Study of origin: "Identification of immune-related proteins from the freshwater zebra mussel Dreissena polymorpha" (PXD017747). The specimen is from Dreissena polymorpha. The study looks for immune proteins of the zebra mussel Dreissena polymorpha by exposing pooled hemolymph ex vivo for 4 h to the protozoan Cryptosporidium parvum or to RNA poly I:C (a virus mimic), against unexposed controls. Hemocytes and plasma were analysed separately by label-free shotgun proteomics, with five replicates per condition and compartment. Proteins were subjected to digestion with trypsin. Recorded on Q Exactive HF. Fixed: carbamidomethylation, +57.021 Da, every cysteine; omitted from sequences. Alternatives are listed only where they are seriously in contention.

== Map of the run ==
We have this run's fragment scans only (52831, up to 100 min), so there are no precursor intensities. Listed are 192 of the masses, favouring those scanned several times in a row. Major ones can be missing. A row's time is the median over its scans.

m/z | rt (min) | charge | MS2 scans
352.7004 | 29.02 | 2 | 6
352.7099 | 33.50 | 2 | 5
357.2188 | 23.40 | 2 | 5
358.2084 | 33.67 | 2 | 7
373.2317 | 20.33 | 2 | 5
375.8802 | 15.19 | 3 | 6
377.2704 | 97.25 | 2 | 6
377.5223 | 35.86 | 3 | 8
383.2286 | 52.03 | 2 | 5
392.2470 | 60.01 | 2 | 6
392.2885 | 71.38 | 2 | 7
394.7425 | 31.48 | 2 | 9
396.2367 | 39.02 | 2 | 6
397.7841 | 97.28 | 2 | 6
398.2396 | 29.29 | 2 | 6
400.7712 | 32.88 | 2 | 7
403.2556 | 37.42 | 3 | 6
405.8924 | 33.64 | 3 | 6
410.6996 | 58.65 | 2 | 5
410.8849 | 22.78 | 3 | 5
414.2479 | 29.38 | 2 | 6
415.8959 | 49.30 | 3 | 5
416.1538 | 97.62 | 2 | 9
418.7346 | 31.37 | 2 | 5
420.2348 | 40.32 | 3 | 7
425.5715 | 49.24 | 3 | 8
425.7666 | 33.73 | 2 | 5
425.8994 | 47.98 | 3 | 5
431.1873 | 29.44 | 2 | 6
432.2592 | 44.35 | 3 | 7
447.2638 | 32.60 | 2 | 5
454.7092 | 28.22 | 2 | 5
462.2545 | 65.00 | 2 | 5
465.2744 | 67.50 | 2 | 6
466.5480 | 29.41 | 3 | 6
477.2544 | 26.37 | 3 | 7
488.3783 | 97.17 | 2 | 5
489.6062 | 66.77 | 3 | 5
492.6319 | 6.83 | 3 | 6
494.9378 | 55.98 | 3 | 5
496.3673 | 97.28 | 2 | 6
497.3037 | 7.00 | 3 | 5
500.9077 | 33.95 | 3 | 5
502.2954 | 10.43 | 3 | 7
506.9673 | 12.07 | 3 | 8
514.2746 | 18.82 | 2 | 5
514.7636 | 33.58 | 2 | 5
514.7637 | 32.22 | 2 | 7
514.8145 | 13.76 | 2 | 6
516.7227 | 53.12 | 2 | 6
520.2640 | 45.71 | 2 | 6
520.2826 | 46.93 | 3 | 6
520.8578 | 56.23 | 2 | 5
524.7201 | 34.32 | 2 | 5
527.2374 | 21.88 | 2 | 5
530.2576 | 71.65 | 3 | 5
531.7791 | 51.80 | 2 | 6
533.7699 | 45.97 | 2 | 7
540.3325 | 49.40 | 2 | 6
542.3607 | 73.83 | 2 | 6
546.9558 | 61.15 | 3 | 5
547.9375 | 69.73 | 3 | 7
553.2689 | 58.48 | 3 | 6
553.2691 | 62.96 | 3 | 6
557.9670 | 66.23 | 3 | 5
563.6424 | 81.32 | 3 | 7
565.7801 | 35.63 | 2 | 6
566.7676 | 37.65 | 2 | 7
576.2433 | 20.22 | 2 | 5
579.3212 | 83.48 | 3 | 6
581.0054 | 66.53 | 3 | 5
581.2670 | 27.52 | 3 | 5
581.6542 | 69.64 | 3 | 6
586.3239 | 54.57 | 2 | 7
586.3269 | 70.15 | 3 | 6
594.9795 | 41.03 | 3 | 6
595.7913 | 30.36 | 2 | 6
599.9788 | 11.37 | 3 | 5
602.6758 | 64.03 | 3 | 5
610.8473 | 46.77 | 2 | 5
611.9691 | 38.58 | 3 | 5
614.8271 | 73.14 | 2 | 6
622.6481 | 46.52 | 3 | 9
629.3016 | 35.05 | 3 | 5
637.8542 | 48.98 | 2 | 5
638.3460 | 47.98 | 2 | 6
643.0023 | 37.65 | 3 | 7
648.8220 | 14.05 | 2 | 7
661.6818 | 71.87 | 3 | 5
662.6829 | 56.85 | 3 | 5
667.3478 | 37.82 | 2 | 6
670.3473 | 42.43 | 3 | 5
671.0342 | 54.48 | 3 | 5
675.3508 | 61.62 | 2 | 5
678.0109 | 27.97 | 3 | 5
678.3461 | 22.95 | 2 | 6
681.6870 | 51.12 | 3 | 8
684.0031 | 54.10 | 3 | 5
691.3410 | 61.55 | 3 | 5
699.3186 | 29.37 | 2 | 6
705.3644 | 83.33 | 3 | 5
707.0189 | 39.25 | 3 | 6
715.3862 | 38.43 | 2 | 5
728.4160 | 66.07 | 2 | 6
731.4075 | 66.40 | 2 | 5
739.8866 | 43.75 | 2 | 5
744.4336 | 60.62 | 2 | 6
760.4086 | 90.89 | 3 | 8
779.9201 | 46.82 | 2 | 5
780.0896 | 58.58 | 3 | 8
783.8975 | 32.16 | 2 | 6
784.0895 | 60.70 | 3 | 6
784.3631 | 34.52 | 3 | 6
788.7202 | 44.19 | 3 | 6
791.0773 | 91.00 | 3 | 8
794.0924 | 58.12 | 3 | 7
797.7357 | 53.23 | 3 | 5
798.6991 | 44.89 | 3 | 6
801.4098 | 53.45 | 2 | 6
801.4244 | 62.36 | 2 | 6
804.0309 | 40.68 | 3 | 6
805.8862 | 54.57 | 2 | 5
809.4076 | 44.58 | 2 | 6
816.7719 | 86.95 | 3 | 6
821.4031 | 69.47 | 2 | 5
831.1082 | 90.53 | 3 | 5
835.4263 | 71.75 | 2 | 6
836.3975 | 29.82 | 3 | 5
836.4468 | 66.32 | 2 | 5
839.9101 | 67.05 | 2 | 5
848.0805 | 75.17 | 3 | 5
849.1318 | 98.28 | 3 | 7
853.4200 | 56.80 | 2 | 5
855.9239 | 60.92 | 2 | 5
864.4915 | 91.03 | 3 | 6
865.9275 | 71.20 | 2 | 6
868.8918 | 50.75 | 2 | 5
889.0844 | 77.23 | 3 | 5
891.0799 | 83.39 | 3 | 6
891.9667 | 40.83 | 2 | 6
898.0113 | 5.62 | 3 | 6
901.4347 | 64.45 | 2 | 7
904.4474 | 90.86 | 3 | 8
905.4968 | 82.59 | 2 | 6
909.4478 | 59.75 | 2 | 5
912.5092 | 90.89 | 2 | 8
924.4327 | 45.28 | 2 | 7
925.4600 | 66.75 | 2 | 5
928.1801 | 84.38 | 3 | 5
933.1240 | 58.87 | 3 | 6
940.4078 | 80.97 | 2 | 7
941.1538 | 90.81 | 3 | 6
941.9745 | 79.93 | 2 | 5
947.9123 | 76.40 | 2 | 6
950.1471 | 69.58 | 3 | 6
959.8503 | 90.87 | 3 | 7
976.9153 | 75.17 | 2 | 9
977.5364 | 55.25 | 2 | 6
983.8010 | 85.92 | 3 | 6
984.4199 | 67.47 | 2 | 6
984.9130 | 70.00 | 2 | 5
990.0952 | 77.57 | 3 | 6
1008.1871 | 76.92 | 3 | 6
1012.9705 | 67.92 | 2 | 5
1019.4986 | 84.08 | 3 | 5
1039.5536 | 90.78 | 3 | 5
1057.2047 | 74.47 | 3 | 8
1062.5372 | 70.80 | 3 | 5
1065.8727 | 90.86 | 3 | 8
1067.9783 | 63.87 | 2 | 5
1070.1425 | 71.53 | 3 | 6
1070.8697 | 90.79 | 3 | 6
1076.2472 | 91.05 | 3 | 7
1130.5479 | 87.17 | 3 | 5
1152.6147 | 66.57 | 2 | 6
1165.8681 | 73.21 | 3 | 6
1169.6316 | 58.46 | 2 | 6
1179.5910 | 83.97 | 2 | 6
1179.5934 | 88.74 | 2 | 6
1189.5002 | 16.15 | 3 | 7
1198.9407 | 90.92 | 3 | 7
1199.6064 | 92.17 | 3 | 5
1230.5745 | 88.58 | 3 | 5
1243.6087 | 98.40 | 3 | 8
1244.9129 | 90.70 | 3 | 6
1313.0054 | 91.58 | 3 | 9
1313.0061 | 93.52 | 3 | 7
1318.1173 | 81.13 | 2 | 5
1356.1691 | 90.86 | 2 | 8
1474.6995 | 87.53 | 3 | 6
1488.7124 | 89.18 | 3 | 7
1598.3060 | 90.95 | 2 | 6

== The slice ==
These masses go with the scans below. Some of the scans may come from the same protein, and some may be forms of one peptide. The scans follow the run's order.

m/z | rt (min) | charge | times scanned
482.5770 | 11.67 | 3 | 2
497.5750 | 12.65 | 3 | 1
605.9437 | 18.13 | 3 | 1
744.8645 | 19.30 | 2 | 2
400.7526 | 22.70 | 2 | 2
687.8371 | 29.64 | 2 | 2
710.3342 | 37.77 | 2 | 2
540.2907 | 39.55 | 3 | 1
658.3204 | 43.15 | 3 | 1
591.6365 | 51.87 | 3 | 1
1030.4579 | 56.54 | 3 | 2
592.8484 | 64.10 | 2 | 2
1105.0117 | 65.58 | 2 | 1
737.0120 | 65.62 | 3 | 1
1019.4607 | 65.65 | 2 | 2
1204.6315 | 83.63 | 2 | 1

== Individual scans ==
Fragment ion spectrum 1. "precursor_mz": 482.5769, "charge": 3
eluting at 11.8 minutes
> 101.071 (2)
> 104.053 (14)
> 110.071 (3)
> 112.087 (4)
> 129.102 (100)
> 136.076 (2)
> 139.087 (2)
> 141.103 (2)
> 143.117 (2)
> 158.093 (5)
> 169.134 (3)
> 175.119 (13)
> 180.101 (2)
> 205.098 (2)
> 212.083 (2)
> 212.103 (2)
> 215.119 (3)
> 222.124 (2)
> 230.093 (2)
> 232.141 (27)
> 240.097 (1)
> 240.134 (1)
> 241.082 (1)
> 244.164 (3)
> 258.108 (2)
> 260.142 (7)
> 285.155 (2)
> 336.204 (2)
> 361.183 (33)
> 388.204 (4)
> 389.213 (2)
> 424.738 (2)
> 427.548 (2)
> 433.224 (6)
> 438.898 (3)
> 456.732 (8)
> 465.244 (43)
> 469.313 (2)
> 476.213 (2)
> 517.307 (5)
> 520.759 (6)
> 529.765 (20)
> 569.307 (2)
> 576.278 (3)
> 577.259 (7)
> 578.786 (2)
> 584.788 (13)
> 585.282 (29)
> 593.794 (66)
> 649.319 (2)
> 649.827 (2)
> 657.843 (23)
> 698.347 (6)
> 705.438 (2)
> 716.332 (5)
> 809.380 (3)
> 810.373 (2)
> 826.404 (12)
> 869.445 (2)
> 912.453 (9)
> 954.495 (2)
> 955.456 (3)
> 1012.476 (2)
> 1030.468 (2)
Ranking:
  MKQEPVRTDEGR	very strong, 99%
Fragment assignments:
593.794  y10++
465.244  y8++
361.183  y3
585.282  y10-NH3++
232.141  y2
657.843  y11++
529.765  y9++
104.053  immonium M
175.119  y1
584.788  y10-H2O++
912.453  y8-NH3
456.732  y8-NH3++
260.142  b2
577.259  y5
520.759  y9-H2O++
698.347  internal-PVRTDE
716.332  y6-NH3
158.093  y1-NH3
112.087  immonium R-NH3
388.204  b3
438.898  y11+++
258.108  internal-QE
230.093  y4-NH3++
569.307  internal-PVRTD
101.071  immonium Q
476.213  y4
240.097  internal-QE-H2O

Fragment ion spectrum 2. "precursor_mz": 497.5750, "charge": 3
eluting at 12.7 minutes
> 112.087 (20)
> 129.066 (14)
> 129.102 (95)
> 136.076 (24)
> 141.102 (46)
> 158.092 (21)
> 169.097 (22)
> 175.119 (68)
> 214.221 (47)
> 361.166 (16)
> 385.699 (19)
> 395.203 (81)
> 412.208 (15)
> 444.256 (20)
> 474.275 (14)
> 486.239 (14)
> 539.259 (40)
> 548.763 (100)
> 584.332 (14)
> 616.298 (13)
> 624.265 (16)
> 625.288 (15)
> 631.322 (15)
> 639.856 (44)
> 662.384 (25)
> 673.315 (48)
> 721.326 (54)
Ranking:
  GAERAERPGGDYGR	strong, 90%
Fragment assignments:
548.763  b11++
395.203  y3
175.119  y1
721.326  y7
673.315  y12-NH3++
539.259  y10++
136.076  immonium Y
158.092  y1-NH3
112.087  immonium R-NH3
385.699  b7++
361.166  y7++
624.265  y6
129.066  b2

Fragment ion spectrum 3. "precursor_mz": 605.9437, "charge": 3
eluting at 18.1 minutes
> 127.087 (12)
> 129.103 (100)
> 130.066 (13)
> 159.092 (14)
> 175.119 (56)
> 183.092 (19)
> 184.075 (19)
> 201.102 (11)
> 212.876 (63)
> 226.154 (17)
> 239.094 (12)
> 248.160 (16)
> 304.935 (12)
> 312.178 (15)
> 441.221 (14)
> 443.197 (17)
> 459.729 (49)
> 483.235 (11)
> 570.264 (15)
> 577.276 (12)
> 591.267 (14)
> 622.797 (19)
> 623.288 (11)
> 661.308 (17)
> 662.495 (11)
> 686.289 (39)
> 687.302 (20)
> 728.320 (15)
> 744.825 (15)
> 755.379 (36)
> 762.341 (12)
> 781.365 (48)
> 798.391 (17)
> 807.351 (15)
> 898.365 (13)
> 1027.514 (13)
Ranking:
  GGGRDEGGPDRTEGNWR	very strong, 99%
Fragment assignments:
175.119  y1
459.729  y7++
686.289  b8
687.302  y12++
622.797  y11++
661.308  y5
443.197  b5
728.320  b15++
744.825  y13++
159.092  immonium W
898.365  b10
762.341  y6

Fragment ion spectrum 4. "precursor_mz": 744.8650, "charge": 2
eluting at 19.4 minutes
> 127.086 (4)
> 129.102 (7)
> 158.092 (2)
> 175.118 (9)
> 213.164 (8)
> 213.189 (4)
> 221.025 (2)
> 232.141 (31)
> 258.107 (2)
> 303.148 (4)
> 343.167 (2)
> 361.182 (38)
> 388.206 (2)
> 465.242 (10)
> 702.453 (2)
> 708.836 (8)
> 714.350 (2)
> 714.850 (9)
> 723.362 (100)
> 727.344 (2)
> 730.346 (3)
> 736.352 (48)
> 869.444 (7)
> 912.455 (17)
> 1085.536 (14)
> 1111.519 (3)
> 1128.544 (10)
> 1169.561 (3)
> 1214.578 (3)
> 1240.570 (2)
Compared with scan 1, the neutral mass is about 43.01 Da heavier. The peaks in common include scan 1's y1, y2, y3 and y8++. Shifted by that mass: scan 1's b2 to 303.148.
Ranking:
  MK[+43.0058]QEPVRTDEGR	moderate, 80%
  [+43.0058]-MKQEPVRTDEGR	very weak, 10%
Fragment assignments under the best match:
736.352  precursor-NH3++
361.182  y3
232.141  y2
1128.544  b9
465.242  y8++
175.118  y1
303.148  b2
1169.561  y10-NH3
1111.519  b9-NH3
258.107  internal-QE
1240.570  b10-NH3
158.092  y1-NH3

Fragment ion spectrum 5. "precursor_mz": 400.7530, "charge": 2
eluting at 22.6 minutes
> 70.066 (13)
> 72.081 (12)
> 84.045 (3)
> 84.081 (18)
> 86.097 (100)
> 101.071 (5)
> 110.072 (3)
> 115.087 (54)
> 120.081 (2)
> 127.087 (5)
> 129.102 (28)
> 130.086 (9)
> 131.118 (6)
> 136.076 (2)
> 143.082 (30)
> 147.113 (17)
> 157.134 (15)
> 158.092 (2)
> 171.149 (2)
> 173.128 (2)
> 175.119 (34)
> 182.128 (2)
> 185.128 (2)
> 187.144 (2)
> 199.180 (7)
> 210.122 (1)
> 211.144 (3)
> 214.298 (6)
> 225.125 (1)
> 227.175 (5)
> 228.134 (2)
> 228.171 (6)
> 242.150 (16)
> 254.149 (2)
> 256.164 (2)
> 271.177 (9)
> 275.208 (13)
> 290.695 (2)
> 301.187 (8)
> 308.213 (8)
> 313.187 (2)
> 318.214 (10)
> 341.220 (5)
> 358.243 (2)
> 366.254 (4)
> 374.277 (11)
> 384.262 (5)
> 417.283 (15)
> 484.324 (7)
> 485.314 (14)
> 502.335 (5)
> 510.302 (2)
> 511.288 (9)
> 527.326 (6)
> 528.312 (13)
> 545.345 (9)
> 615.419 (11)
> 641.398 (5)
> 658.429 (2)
Ranking:
  AALQVK[+43.0058]K	strong, 90%
Fragment assignments:
86.097  immonium L/I
115.087  a2
143.082  b2
129.102  y1-H2O
84.081  immonium K-NH3
147.113  y1
242.150  internal-LQ
157.134  internal-AL-CO
417.283  y3
528.312  y4-NH3
72.081  immonium V
318.214  y2
271.177  internal-VK[+43.0058]
130.086  y1-NH3
545.345  y4
301.187  y2-NH3
527.326  y4-H2O
228.171  a3
101.071  immonium Q
641.398  y5-NH3
341.220  internal-LQV
84.045  immonium Q-NH3
256.164  b3
185.128  internal-AL
313.187  internal-ALQ
228.134  internal-QV
658.429  y5

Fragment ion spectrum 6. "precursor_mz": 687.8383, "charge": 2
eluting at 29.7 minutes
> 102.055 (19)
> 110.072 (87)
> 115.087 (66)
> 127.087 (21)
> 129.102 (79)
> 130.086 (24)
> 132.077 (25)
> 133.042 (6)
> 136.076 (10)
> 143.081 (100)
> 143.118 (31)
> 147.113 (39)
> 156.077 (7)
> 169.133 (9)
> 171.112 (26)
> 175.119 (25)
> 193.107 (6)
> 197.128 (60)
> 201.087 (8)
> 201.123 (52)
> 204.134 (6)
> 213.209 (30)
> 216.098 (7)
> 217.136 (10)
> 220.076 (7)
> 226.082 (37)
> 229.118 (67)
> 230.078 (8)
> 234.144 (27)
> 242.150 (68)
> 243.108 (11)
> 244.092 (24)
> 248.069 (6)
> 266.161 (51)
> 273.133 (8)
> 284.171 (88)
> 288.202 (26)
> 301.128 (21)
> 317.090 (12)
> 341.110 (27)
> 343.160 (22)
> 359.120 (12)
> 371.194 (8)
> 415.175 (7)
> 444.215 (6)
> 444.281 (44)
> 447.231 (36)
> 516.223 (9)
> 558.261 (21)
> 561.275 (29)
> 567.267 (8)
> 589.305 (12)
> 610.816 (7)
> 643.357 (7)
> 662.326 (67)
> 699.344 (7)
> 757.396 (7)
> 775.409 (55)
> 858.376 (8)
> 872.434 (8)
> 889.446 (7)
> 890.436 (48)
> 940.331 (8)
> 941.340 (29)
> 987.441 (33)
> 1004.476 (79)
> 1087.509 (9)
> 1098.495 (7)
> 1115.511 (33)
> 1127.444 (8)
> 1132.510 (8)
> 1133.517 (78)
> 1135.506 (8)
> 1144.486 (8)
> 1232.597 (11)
Ranking:
  AAVENDLTNYHK	very strong, 99%
Fragment assignments:
143.081  b2
284.171  y2
110.072  immonium H
1004.476  y8
129.102  y1-H2O
1133.517  y9
242.150  b3
662.326  y5
229.118  internal-VE
115.087  a2
775.409  y6
201.123  internal-VE-CO
266.161  y2-H2O
890.436  y7
147.113  y1
226.082  internal-EN-H2O
447.231  y3
987.441  y8-NH3
1115.511  y9-H2O
143.118  internal-AV-CO
561.275  y4
341.110  internal-END-H2O
171.112  internal-AV
130.086  y1-NH3
244.092  internal-EN
343.160  internal-VEN
301.128  internal-YH
558.261  y9-H2O++
102.055  immonium E
359.120  internal-END
1232.597  y10
136.076  immonium Y
516.223  internal-TNYH
371.194  b4
567.267  y9++
872.434  y7-H2O
230.078  internal-ND
273.133  internal-YH-CO
415.175  internal-NYH
757.396  y6-H2O
216.098  internal-TN

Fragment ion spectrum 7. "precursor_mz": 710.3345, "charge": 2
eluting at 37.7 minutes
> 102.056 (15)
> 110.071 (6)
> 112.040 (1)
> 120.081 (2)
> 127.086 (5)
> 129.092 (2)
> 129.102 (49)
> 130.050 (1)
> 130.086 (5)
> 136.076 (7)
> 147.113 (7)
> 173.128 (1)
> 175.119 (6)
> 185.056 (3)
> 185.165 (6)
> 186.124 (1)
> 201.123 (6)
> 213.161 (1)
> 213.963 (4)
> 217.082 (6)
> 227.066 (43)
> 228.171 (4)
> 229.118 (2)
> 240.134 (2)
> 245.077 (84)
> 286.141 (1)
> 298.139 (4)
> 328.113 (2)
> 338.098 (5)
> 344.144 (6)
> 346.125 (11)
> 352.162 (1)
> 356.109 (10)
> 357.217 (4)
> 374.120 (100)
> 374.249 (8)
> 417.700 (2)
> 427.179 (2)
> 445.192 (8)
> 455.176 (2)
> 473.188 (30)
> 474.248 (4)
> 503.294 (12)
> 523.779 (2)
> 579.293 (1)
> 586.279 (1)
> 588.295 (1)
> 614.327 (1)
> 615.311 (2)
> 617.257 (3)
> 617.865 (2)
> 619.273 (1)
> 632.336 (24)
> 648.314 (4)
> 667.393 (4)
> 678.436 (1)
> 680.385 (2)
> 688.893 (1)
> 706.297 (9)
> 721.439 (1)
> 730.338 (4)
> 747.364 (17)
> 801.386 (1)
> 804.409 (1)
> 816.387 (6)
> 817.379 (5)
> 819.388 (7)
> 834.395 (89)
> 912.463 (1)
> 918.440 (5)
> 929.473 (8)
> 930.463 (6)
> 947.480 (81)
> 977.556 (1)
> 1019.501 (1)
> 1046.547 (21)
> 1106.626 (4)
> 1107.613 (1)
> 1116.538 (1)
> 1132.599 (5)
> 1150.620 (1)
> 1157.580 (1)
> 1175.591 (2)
Ranking:
  [+42.0106]-SDEVISDEERAK	very strong, 99%
Fragment assignments:
374.120  b3
834.395  y7
245.077  b2
947.480  y8
129.102  y1-H2O
227.066  b2-H2O
473.188  b4
632.336  y5
1046.547  y9
747.364  y6
102.056  a1
503.294  y4
346.125  a3
356.109  b3-H2O
374.249  y3
929.473  y8-H2O
445.192  a4
147.113  y1
217.082  a2
344.144  internal-DEV
816.387  y7-H2O
201.123  y2-NH3
185.165  internal-VI-CO
130.086  y1-NH3
730.338  y6-NH3
474.248  y8++
615.311  y5-NH3
1175.591  y10
455.176  b4-H2O
523.779  y9++
229.118  internal-EV
417.700  y7++
614.327  y5-H2O
213.161  internal-VI
579.293  y10-H2O++
1157.580  y10-H2O
588.295  y10++
130.050  b1

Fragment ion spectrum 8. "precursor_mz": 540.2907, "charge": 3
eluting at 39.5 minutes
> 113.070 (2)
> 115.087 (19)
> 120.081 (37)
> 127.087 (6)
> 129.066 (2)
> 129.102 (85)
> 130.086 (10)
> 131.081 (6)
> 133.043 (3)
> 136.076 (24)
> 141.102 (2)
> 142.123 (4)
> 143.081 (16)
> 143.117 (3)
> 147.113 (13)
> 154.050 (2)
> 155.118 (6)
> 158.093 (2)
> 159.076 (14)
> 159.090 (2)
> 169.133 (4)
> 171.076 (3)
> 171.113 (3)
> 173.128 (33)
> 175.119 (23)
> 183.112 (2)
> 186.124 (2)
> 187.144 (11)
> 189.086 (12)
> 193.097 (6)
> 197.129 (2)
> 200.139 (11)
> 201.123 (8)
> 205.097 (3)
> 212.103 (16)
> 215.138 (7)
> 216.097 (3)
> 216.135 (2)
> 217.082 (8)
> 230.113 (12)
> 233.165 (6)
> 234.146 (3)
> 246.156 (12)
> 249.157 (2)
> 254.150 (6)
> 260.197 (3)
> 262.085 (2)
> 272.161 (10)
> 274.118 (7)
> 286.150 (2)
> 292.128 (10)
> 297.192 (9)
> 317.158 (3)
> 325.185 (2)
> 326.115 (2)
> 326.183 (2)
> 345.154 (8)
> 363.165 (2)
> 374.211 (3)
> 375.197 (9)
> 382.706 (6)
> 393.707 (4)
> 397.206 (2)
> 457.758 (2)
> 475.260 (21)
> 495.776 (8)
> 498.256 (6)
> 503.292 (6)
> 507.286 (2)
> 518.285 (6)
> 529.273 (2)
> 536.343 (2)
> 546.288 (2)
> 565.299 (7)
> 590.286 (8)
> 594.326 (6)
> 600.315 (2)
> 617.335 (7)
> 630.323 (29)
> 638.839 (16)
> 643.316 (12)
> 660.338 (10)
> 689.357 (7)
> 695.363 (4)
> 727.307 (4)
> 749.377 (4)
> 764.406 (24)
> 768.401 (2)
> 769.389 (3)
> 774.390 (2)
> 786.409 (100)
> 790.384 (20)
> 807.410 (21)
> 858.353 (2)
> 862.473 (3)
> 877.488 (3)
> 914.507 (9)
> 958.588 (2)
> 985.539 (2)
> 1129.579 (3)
Ranking:
  AASIFGSAKPVDTAQR	very strong, 99%
Fragment assignments:
786.409  y7
120.081  immonium F
630.323  y12-NH3++
175.119  y1
475.260  y4
115.087  a2
143.081  b2
212.103  b3-H2O
638.839  y12++
230.113  b3
292.128  internal-FGS
272.161  internal-ASI
297.192  internal-AKP
914.507  y8
590.286  y5
274.118  internal-FGS-H2O
689.357  y6
565.299  y11++
254.150  internal-ASI-H2O
393.707  y7++
216.097  internal-GSA
1129.579  y11
374.211  y3
769.389  y7-NH3
985.539  y9
158.093  y1-NH3
768.401  y7-H2O
363.165  internal-FGSA
529.273  b6-H2O
325.185  b4-H2O
457.758  y8++
286.150  y2-NH3

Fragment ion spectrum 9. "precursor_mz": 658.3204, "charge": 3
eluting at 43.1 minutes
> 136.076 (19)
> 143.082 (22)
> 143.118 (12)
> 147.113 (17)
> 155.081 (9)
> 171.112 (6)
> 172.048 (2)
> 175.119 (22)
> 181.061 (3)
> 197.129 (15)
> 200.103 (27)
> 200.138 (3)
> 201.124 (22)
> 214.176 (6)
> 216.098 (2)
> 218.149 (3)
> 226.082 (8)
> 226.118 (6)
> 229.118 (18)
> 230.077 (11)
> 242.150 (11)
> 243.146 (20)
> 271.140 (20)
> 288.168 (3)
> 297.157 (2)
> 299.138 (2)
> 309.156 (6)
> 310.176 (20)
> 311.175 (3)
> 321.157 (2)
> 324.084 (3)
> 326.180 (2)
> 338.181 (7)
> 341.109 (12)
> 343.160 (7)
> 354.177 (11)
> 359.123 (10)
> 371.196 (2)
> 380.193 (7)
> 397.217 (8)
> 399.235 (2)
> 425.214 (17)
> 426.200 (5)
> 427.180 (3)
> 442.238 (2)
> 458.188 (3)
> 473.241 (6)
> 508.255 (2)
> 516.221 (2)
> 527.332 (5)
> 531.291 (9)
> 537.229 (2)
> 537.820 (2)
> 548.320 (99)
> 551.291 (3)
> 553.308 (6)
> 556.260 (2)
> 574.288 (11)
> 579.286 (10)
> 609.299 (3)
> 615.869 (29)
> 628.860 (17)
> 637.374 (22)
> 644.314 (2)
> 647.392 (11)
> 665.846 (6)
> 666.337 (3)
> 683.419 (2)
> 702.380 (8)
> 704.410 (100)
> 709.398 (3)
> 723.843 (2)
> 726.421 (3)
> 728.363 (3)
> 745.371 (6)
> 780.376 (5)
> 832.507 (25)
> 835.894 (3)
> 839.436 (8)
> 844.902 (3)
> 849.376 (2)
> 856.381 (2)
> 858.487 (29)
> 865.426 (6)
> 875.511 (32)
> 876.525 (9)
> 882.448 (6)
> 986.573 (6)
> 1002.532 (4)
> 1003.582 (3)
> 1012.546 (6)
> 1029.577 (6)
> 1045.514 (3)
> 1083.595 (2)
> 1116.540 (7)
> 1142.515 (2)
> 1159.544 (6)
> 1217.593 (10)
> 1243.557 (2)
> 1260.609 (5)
Ranking: no confident match

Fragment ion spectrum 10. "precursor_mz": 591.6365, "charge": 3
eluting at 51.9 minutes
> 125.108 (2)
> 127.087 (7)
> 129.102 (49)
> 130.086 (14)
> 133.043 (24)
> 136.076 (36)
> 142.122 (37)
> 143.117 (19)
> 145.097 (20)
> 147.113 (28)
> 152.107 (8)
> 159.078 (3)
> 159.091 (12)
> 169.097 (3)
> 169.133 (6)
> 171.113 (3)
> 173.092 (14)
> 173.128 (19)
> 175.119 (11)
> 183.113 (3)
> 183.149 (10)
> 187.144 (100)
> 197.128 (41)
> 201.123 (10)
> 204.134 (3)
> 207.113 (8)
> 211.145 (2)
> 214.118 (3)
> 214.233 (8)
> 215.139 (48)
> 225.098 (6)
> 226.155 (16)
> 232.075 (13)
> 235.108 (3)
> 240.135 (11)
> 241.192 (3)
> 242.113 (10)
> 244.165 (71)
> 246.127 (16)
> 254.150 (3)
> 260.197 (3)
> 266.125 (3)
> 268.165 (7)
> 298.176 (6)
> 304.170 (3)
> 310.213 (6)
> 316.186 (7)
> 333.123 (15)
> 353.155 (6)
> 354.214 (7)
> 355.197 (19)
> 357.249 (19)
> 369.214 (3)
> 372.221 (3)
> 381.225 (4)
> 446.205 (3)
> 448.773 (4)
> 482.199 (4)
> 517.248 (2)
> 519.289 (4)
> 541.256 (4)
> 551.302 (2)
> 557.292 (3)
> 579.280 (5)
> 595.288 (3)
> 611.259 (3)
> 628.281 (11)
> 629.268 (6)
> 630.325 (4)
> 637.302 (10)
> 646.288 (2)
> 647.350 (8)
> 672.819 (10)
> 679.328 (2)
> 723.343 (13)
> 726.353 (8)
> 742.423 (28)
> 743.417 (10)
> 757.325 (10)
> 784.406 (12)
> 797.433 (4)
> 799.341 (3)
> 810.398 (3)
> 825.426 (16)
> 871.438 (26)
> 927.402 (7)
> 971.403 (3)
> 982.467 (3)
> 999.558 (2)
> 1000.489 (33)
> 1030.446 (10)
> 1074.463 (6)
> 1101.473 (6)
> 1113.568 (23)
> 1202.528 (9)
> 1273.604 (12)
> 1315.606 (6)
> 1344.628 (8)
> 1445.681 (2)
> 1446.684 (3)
Ranking:
  ITITACIESHQFQPK	very strong, 99%
Fragment assignments:
187.144  a2
244.165  y2
129.102  y1-H2O
215.139  b2
197.128  b2-H2O
1000.489  y8
147.113  y1
871.438  y7
133.043  immonium C(cam)
1113.568  y9
145.097  internal-TA-CO
355.197  y3-NH3
226.155  y2-H2O
333.123  internal-TAC
173.092  internal-TA
130.086  y1-NH3
232.075  internal-AC
723.343  y12++
1273.604  y10
784.406  y6
672.819  y11++
637.302  y10++
1344.628  y11
647.350  y5
354.214  y3-H2O
316.186  internal-TIT
298.176  internal-TIT-H2O
225.098  internal-SH
353.155  internal-SHQ
310.213  b3-H2O
519.289  y4
482.199  internal-ESHQ
630.325  y5-NH3
372.221  y3
982.467  y8-H2O
557.292  y9++
446.205  internal-ITAC
1446.684  y12 M+1
266.125  internal-HQ
1445.681  y12

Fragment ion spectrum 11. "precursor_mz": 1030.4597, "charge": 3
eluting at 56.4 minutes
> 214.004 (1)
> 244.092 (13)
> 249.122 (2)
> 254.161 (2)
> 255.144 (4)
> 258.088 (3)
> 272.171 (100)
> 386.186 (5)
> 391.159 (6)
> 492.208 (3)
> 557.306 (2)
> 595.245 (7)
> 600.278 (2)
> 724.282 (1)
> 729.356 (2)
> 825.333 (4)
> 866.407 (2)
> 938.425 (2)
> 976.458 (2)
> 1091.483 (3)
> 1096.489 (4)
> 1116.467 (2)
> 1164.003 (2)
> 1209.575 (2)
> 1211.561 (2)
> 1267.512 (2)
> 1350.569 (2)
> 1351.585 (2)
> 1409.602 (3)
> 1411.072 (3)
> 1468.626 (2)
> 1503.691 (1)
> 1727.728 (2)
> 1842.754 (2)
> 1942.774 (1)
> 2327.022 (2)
Ranking:
  DQFTPCKVDGSDEQCLITEHGDLGDPR	strong, 90%
Fragment assignments:
272.171  y2
244.092  b2
391.159  b3
386.186  internal-PCK
1096.489  y10
255.144  y2-NH3
258.088  internal-PC
492.208  b4
1091.483  b9
1409.602  b25++
600.278  internal-PCKVD
254.161  y2-H2O
976.458  b8
729.356  y7
249.122  internal-FT
866.407  y8
1209.575  y11
557.306  y5
1350.569  b12

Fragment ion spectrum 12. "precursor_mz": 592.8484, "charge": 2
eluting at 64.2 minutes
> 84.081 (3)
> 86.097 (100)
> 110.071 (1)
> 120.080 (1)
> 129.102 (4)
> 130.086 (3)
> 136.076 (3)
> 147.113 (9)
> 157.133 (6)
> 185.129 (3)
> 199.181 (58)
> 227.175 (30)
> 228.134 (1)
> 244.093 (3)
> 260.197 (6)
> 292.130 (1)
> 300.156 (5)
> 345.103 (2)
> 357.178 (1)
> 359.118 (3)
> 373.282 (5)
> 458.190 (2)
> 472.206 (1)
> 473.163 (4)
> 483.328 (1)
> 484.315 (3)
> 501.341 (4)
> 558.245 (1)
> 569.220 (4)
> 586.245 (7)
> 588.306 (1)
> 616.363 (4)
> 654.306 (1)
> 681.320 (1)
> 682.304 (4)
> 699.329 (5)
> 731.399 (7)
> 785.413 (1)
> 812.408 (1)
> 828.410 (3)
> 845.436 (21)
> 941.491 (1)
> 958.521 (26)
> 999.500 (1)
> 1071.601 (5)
Ranking:
  ILLNDDQLLK	very strong, 99%
Fragment assignments:
86.097  immonium L/I
199.181  a2
227.175  b2
958.521  y8
845.436  y7
147.113  y1
731.399  y6
260.197  y2
1071.601  y9
373.282  y3
616.363  y5
501.341  y4
129.102  y1-H2O
473.163  internal-NDDQ
828.410  y7-NH3
359.118  internal-DDQ
130.086  y1-NH3
484.315  y4-NH3
84.081  immonium K-NH3
244.093  internal-DQ
458.190  internal-LNDD
345.103  internal-NDD
812.408  b7
472.206  internal-DDQL
357.178  internal-DQL
483.328  y4-H2O
228.134  internal-LN
941.491  y8-NH3

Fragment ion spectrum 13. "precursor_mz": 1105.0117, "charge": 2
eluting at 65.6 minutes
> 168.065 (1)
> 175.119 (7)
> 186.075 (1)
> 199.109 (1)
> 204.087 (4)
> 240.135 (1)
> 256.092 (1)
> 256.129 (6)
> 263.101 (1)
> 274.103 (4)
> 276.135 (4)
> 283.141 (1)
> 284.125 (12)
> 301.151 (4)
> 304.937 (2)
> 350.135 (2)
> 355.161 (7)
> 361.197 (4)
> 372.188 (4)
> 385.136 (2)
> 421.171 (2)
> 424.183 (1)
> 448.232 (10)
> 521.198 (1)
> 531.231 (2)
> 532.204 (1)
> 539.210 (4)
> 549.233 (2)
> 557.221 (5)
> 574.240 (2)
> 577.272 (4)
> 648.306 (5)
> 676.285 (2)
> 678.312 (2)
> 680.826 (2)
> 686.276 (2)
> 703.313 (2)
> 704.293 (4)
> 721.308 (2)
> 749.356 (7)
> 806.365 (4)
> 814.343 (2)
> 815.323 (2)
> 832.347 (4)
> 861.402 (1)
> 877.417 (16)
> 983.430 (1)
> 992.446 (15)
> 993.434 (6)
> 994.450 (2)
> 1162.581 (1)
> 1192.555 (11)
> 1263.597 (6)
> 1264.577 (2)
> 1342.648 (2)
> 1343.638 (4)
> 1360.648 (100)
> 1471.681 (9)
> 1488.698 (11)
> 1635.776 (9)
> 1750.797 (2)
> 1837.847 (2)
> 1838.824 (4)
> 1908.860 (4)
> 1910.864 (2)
Ranking:
  [+43.0058]-KEASDFQPASIDQTAESWR	weak, 60%
  K[+43.0058]EASDFQPASIDQTAESWR	very weak, 30%
Fragment assignments under the best match:
1360.648  y12
877.417  y7
992.446  y8
284.125  b2-NH3
1488.698  y13
1192.555  y10
448.232  y3
1471.681  y13-NH3
1635.776  y14
175.119  y1
355.161  b3-NH3
749.356  y6
256.129  internal-PAS
1263.597  y11
557.221  b5-NH3
648.306  y5
577.272  y4
704.293  b6-NH3
301.151  b2
1343.638  y12-NH3
832.347  b7-NH3
1908.860  y17
361.197  y2
274.103  internal-ASD
276.135  internal-FQ
372.188  b3
1837.847  y16
721.308  b6
680.826  y12++
1342.648  y12-H2O
1750.797  y15
350.135  internal-SDF
574.240  b5
421.171  internal-ASDF
703.313  b6-H2O
283.141  b2-H2O
256.092  internal-ASD-H2O
263.101  internal-DF

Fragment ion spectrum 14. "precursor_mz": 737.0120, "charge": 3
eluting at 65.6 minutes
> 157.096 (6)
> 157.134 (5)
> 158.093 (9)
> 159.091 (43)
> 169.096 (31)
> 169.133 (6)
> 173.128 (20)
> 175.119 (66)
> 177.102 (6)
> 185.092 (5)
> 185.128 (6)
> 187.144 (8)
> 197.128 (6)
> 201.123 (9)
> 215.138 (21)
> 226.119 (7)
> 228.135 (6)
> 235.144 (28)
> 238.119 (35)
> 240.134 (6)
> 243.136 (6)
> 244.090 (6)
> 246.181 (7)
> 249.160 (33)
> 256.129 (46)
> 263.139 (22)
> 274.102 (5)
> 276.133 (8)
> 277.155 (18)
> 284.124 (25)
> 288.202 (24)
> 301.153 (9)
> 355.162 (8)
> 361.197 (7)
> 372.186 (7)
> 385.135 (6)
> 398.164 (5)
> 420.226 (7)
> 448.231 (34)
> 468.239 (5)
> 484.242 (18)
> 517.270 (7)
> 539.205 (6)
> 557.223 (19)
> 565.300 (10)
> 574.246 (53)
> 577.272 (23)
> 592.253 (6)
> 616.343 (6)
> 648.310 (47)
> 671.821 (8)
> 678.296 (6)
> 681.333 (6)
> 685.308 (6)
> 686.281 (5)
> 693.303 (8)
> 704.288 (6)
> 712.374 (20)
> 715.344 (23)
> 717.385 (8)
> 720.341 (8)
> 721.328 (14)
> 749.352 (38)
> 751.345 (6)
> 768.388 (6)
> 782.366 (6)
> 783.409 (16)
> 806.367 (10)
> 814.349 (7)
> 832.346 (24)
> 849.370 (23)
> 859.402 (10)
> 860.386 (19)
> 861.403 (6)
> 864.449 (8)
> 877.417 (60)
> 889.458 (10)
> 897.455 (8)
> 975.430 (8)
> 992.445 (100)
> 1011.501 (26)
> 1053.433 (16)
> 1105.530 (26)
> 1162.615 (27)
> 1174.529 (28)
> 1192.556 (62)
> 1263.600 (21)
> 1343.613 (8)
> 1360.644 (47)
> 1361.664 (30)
Ranking:
  [+43.0058]-KEASDFQPASIDQTAESWR	strong, 85%
  K[+43.0058]EASDFQPASIDQTAESWR	very weak, 5%
Fragment assignments under the best match:
992.445  y8
175.119  y1
1192.556  y10
877.417  y7
574.246  b5
648.310  y5
1360.644  y12
256.129  internal-PAS
159.091  immonium W
749.352  y6
238.119  internal-PAS-H2O
448.231  y3
169.096  internal-PA
1174.529  y10-H2O
1105.530  y9
284.124  b2-NH3
832.346  b7-NH3
577.272  y4
849.370  b7
1263.600  y11
173.128  internal-SI-CO
860.386  y7-NH3
557.223  b5-NH3
484.242  internal-PASID
859.402  y7-H2O
201.123  internal-SI
301.153  b2
158.093  y1-NH3
1343.613  y12-NH3
975.430  y8-NH3
671.821  y12-H2O++
276.133  internal-FQ
355.162  b3-NH3
372.186  b3
361.197  y2
226.119  internal-QP
704.288  b6-NH3
244.090  internal-DQ
274.102  internal-ASD

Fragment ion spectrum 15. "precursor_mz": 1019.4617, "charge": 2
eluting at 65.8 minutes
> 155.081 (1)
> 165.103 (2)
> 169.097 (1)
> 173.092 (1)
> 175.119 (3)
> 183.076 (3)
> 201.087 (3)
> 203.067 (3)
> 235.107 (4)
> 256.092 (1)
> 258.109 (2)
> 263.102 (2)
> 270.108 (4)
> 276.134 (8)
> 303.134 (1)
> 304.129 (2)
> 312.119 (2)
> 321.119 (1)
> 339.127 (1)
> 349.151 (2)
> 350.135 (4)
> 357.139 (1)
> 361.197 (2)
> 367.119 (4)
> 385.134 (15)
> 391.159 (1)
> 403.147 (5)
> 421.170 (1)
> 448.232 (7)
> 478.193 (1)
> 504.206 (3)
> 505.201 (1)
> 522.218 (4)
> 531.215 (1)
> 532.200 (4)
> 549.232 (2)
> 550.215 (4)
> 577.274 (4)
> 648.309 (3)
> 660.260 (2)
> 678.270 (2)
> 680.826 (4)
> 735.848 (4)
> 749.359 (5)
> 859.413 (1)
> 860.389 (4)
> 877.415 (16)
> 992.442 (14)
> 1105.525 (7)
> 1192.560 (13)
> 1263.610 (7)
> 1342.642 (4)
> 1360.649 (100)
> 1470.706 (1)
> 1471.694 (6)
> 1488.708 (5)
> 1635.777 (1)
Compared with scan 14, the neutral mass is about 171.11 Da lighter. Shared peaks include that scan's y4, y5, y6, y7, y8, y9, y10 and y12. Shifted by that mass: scan 14's b3 to 201.087 (b2 here), b5 to 403.147 (b4 here), b7 to 678.270 (b6 here).
Ranking:
  EASDFQPASIDQTAESWR	very strong, 99%
Fragment assignments:
1360.649  y12
877.415  y7
385.134  b4-H2O
992.442  y8
1192.560  y10
276.134  internal-FQ
448.232  y3
1105.525  y9
1471.694  y13-NH3
1488.708  y13
403.147  b4
749.359  y6
1342.642  y12-H2O
532.200  b5-H2O
235.107  internal-DF-CO
680.826  y12++
735.848  y13-H2O++
577.274  y4
550.215  b5
522.218  a5
860.389  y7-NH3
350.135  internal-SDF
270.108  b3-H2O
201.087  b2
648.309  y5
175.119  y1
183.076  b2-H2O
203.067  internal-SD
660.260  b6-H2O
263.102  internal-DF
361.197  y2
678.270  b6
169.097  internal-PA
1635.777  y14
391.159  internal-DFQ
1470.706  y13-H2O
421.170  internal-ASDF
859.413  y7-H2O
173.092  a2
478.193  internal-SDFQ

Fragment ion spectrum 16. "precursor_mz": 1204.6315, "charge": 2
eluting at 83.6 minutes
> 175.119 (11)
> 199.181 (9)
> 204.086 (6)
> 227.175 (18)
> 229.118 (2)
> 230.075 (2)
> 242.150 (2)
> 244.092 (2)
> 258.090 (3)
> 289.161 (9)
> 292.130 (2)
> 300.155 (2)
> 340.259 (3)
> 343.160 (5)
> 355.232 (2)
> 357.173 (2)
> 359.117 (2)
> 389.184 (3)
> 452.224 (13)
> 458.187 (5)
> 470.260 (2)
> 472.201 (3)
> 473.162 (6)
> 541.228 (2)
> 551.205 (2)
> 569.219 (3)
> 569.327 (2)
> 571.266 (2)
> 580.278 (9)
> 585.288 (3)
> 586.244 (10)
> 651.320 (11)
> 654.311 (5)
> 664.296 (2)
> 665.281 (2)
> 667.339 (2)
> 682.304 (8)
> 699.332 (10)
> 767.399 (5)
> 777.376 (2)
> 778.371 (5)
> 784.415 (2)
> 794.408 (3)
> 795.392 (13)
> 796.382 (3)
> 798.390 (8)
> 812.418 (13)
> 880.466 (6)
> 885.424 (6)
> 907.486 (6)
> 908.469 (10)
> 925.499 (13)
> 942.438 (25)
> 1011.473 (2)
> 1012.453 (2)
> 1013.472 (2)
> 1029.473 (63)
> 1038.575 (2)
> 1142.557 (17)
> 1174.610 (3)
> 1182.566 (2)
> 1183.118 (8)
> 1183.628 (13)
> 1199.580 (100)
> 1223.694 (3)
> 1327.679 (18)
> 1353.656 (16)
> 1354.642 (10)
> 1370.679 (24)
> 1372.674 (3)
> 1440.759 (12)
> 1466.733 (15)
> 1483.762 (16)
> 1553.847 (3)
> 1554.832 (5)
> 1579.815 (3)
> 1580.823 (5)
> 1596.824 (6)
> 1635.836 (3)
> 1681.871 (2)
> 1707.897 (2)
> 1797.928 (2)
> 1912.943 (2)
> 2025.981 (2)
Against scan 12, the neutral mass is about 1223.57 Da heavier. The peaks in common include that scan's b2 and b7. Shifted by that mass: scan 12's y1 to 1370.679 (y12 here), y2 to 1483.762 (y13 here).
Ranking:
  ILLNDDQLLK[+43.0058]GISGSFAQYNR	strong, 90%
Fragment assignments:
1199.580  y11
1029.473  y9
942.438  y8
1370.679  y12
227.175  b2
1142.557  y10
1353.656  y12-NH3
1483.762  y13
1466.733  y13-NH3
452.224  y3
795.392  b7-NH3
812.418  b7
925.499  b8
175.119  y1
651.320  y5
908.469  b8-NH3
580.278  y4
199.181  a2
289.161  y2
798.390  y6
885.424  y7
907.486  b8-H2O
473.162  internal-NDDQ
458.187  internal-LNDD
343.160  internal-LND
1580.823  y14-NH3 M+1
472.201  internal-DDQL
1579.815  y14-NH3
340.259  b3
794.408  b7-H2O
1012.453  y9-NH3
1038.575  b9
569.327  b5
230.075  internal-ND
784.415  a7
355.232  internal-QLL
470.260  internal-DQLL
292.130  internal-QY
242.150  internal-QL
244.092  internal-DQ
359.117  internal-DDQ

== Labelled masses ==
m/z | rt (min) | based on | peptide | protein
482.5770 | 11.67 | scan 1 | MKQEPVRTDEGR | Uncharacterized protein (A0A9D4JQG1)
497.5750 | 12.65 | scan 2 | GAERAERPGGDYGR | RRM domain-containing protein (A0A9D4BQJ2)
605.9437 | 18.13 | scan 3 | GGGRDEGGPDRTEGNWR | RRM domain-containing protein (A0A9D4BQJ2)
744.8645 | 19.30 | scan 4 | MK[+43.0058]QEPVRTDEGR (site uncertain) | Uncharacterized protein (A0A9D4JQG1)
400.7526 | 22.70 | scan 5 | AALQVK[+43.0058]K | Uncharacterized protein (A0A9D4JQG1)
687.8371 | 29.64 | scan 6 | AAVENDLTNYHK | F-actin-capping protein subunit alpha (A0A9D4GM09)
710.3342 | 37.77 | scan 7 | [+42.0106]-SDEVISDEERAK | F-actin-capping protein subunit alpha (A0A9D4GM09)
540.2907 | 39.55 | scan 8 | AASIFGSAKPVDTAQR | RRM domain-containing protein (A0A9D4BQJ2)
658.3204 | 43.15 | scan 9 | unknown | -
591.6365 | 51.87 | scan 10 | ITITACIESHQFQPK | F-actin-capping protein subunit alpha (A0A9D4GM09)
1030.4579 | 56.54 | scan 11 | DQFTPCKVDGSDEQCLITEHGDLGDPR | F-actin-capping protein subunit alpha (A0A9D4GM09)
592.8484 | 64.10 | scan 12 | ILLNDDQLLK | F-actin-capping protein subunit alpha (A0A9D4GM09)
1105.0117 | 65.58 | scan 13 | [+43.0058]-KEASDFQPASIDQTAESWR (site uncertain) | F-actin-capping protein subunit alpha (A0A9D4GM09)
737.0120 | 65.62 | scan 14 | [+43.0058]-KEASDFQPASIDQTAESWR (site uncertain) | F-actin-capping protein subunit alpha (A0A9D4GM09)
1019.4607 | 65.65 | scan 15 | EASDFQPASIDQTAESWR | F-actin-capping protein subunit alpha (A0A9D4GM09)
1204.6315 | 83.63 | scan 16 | ILLNDDQLLK[+43.0058]GISGSFAQYNR | F-actin-capping protein subunit alpha (A0A9D4GM09)

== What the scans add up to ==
- Scans 1, 4 and 5: 2 peptides of Uncharacterized protein (DPMN_120764, A0A9D4JQG1). These scans cover residues 134-145 and 177-183 of its 192 residues.
- Scans 2, 3 and 8: 3 peptides of RRM domain-containing protein (DPMN_076466, A0A9D4BQJ2). These scans cover residues 180-196, 268-281 and 419-434 of its 729 residues.
- Scans 6, 7, 10, 11, 12, 13, 14, 15 and 16: 8 peptides of F-actin-capping protein subunit alpha (DPMN_121042, A0A9D4GM09). These scans cover residues 2-13, 36-83, 100-130 and 149-163 of its 288 residues.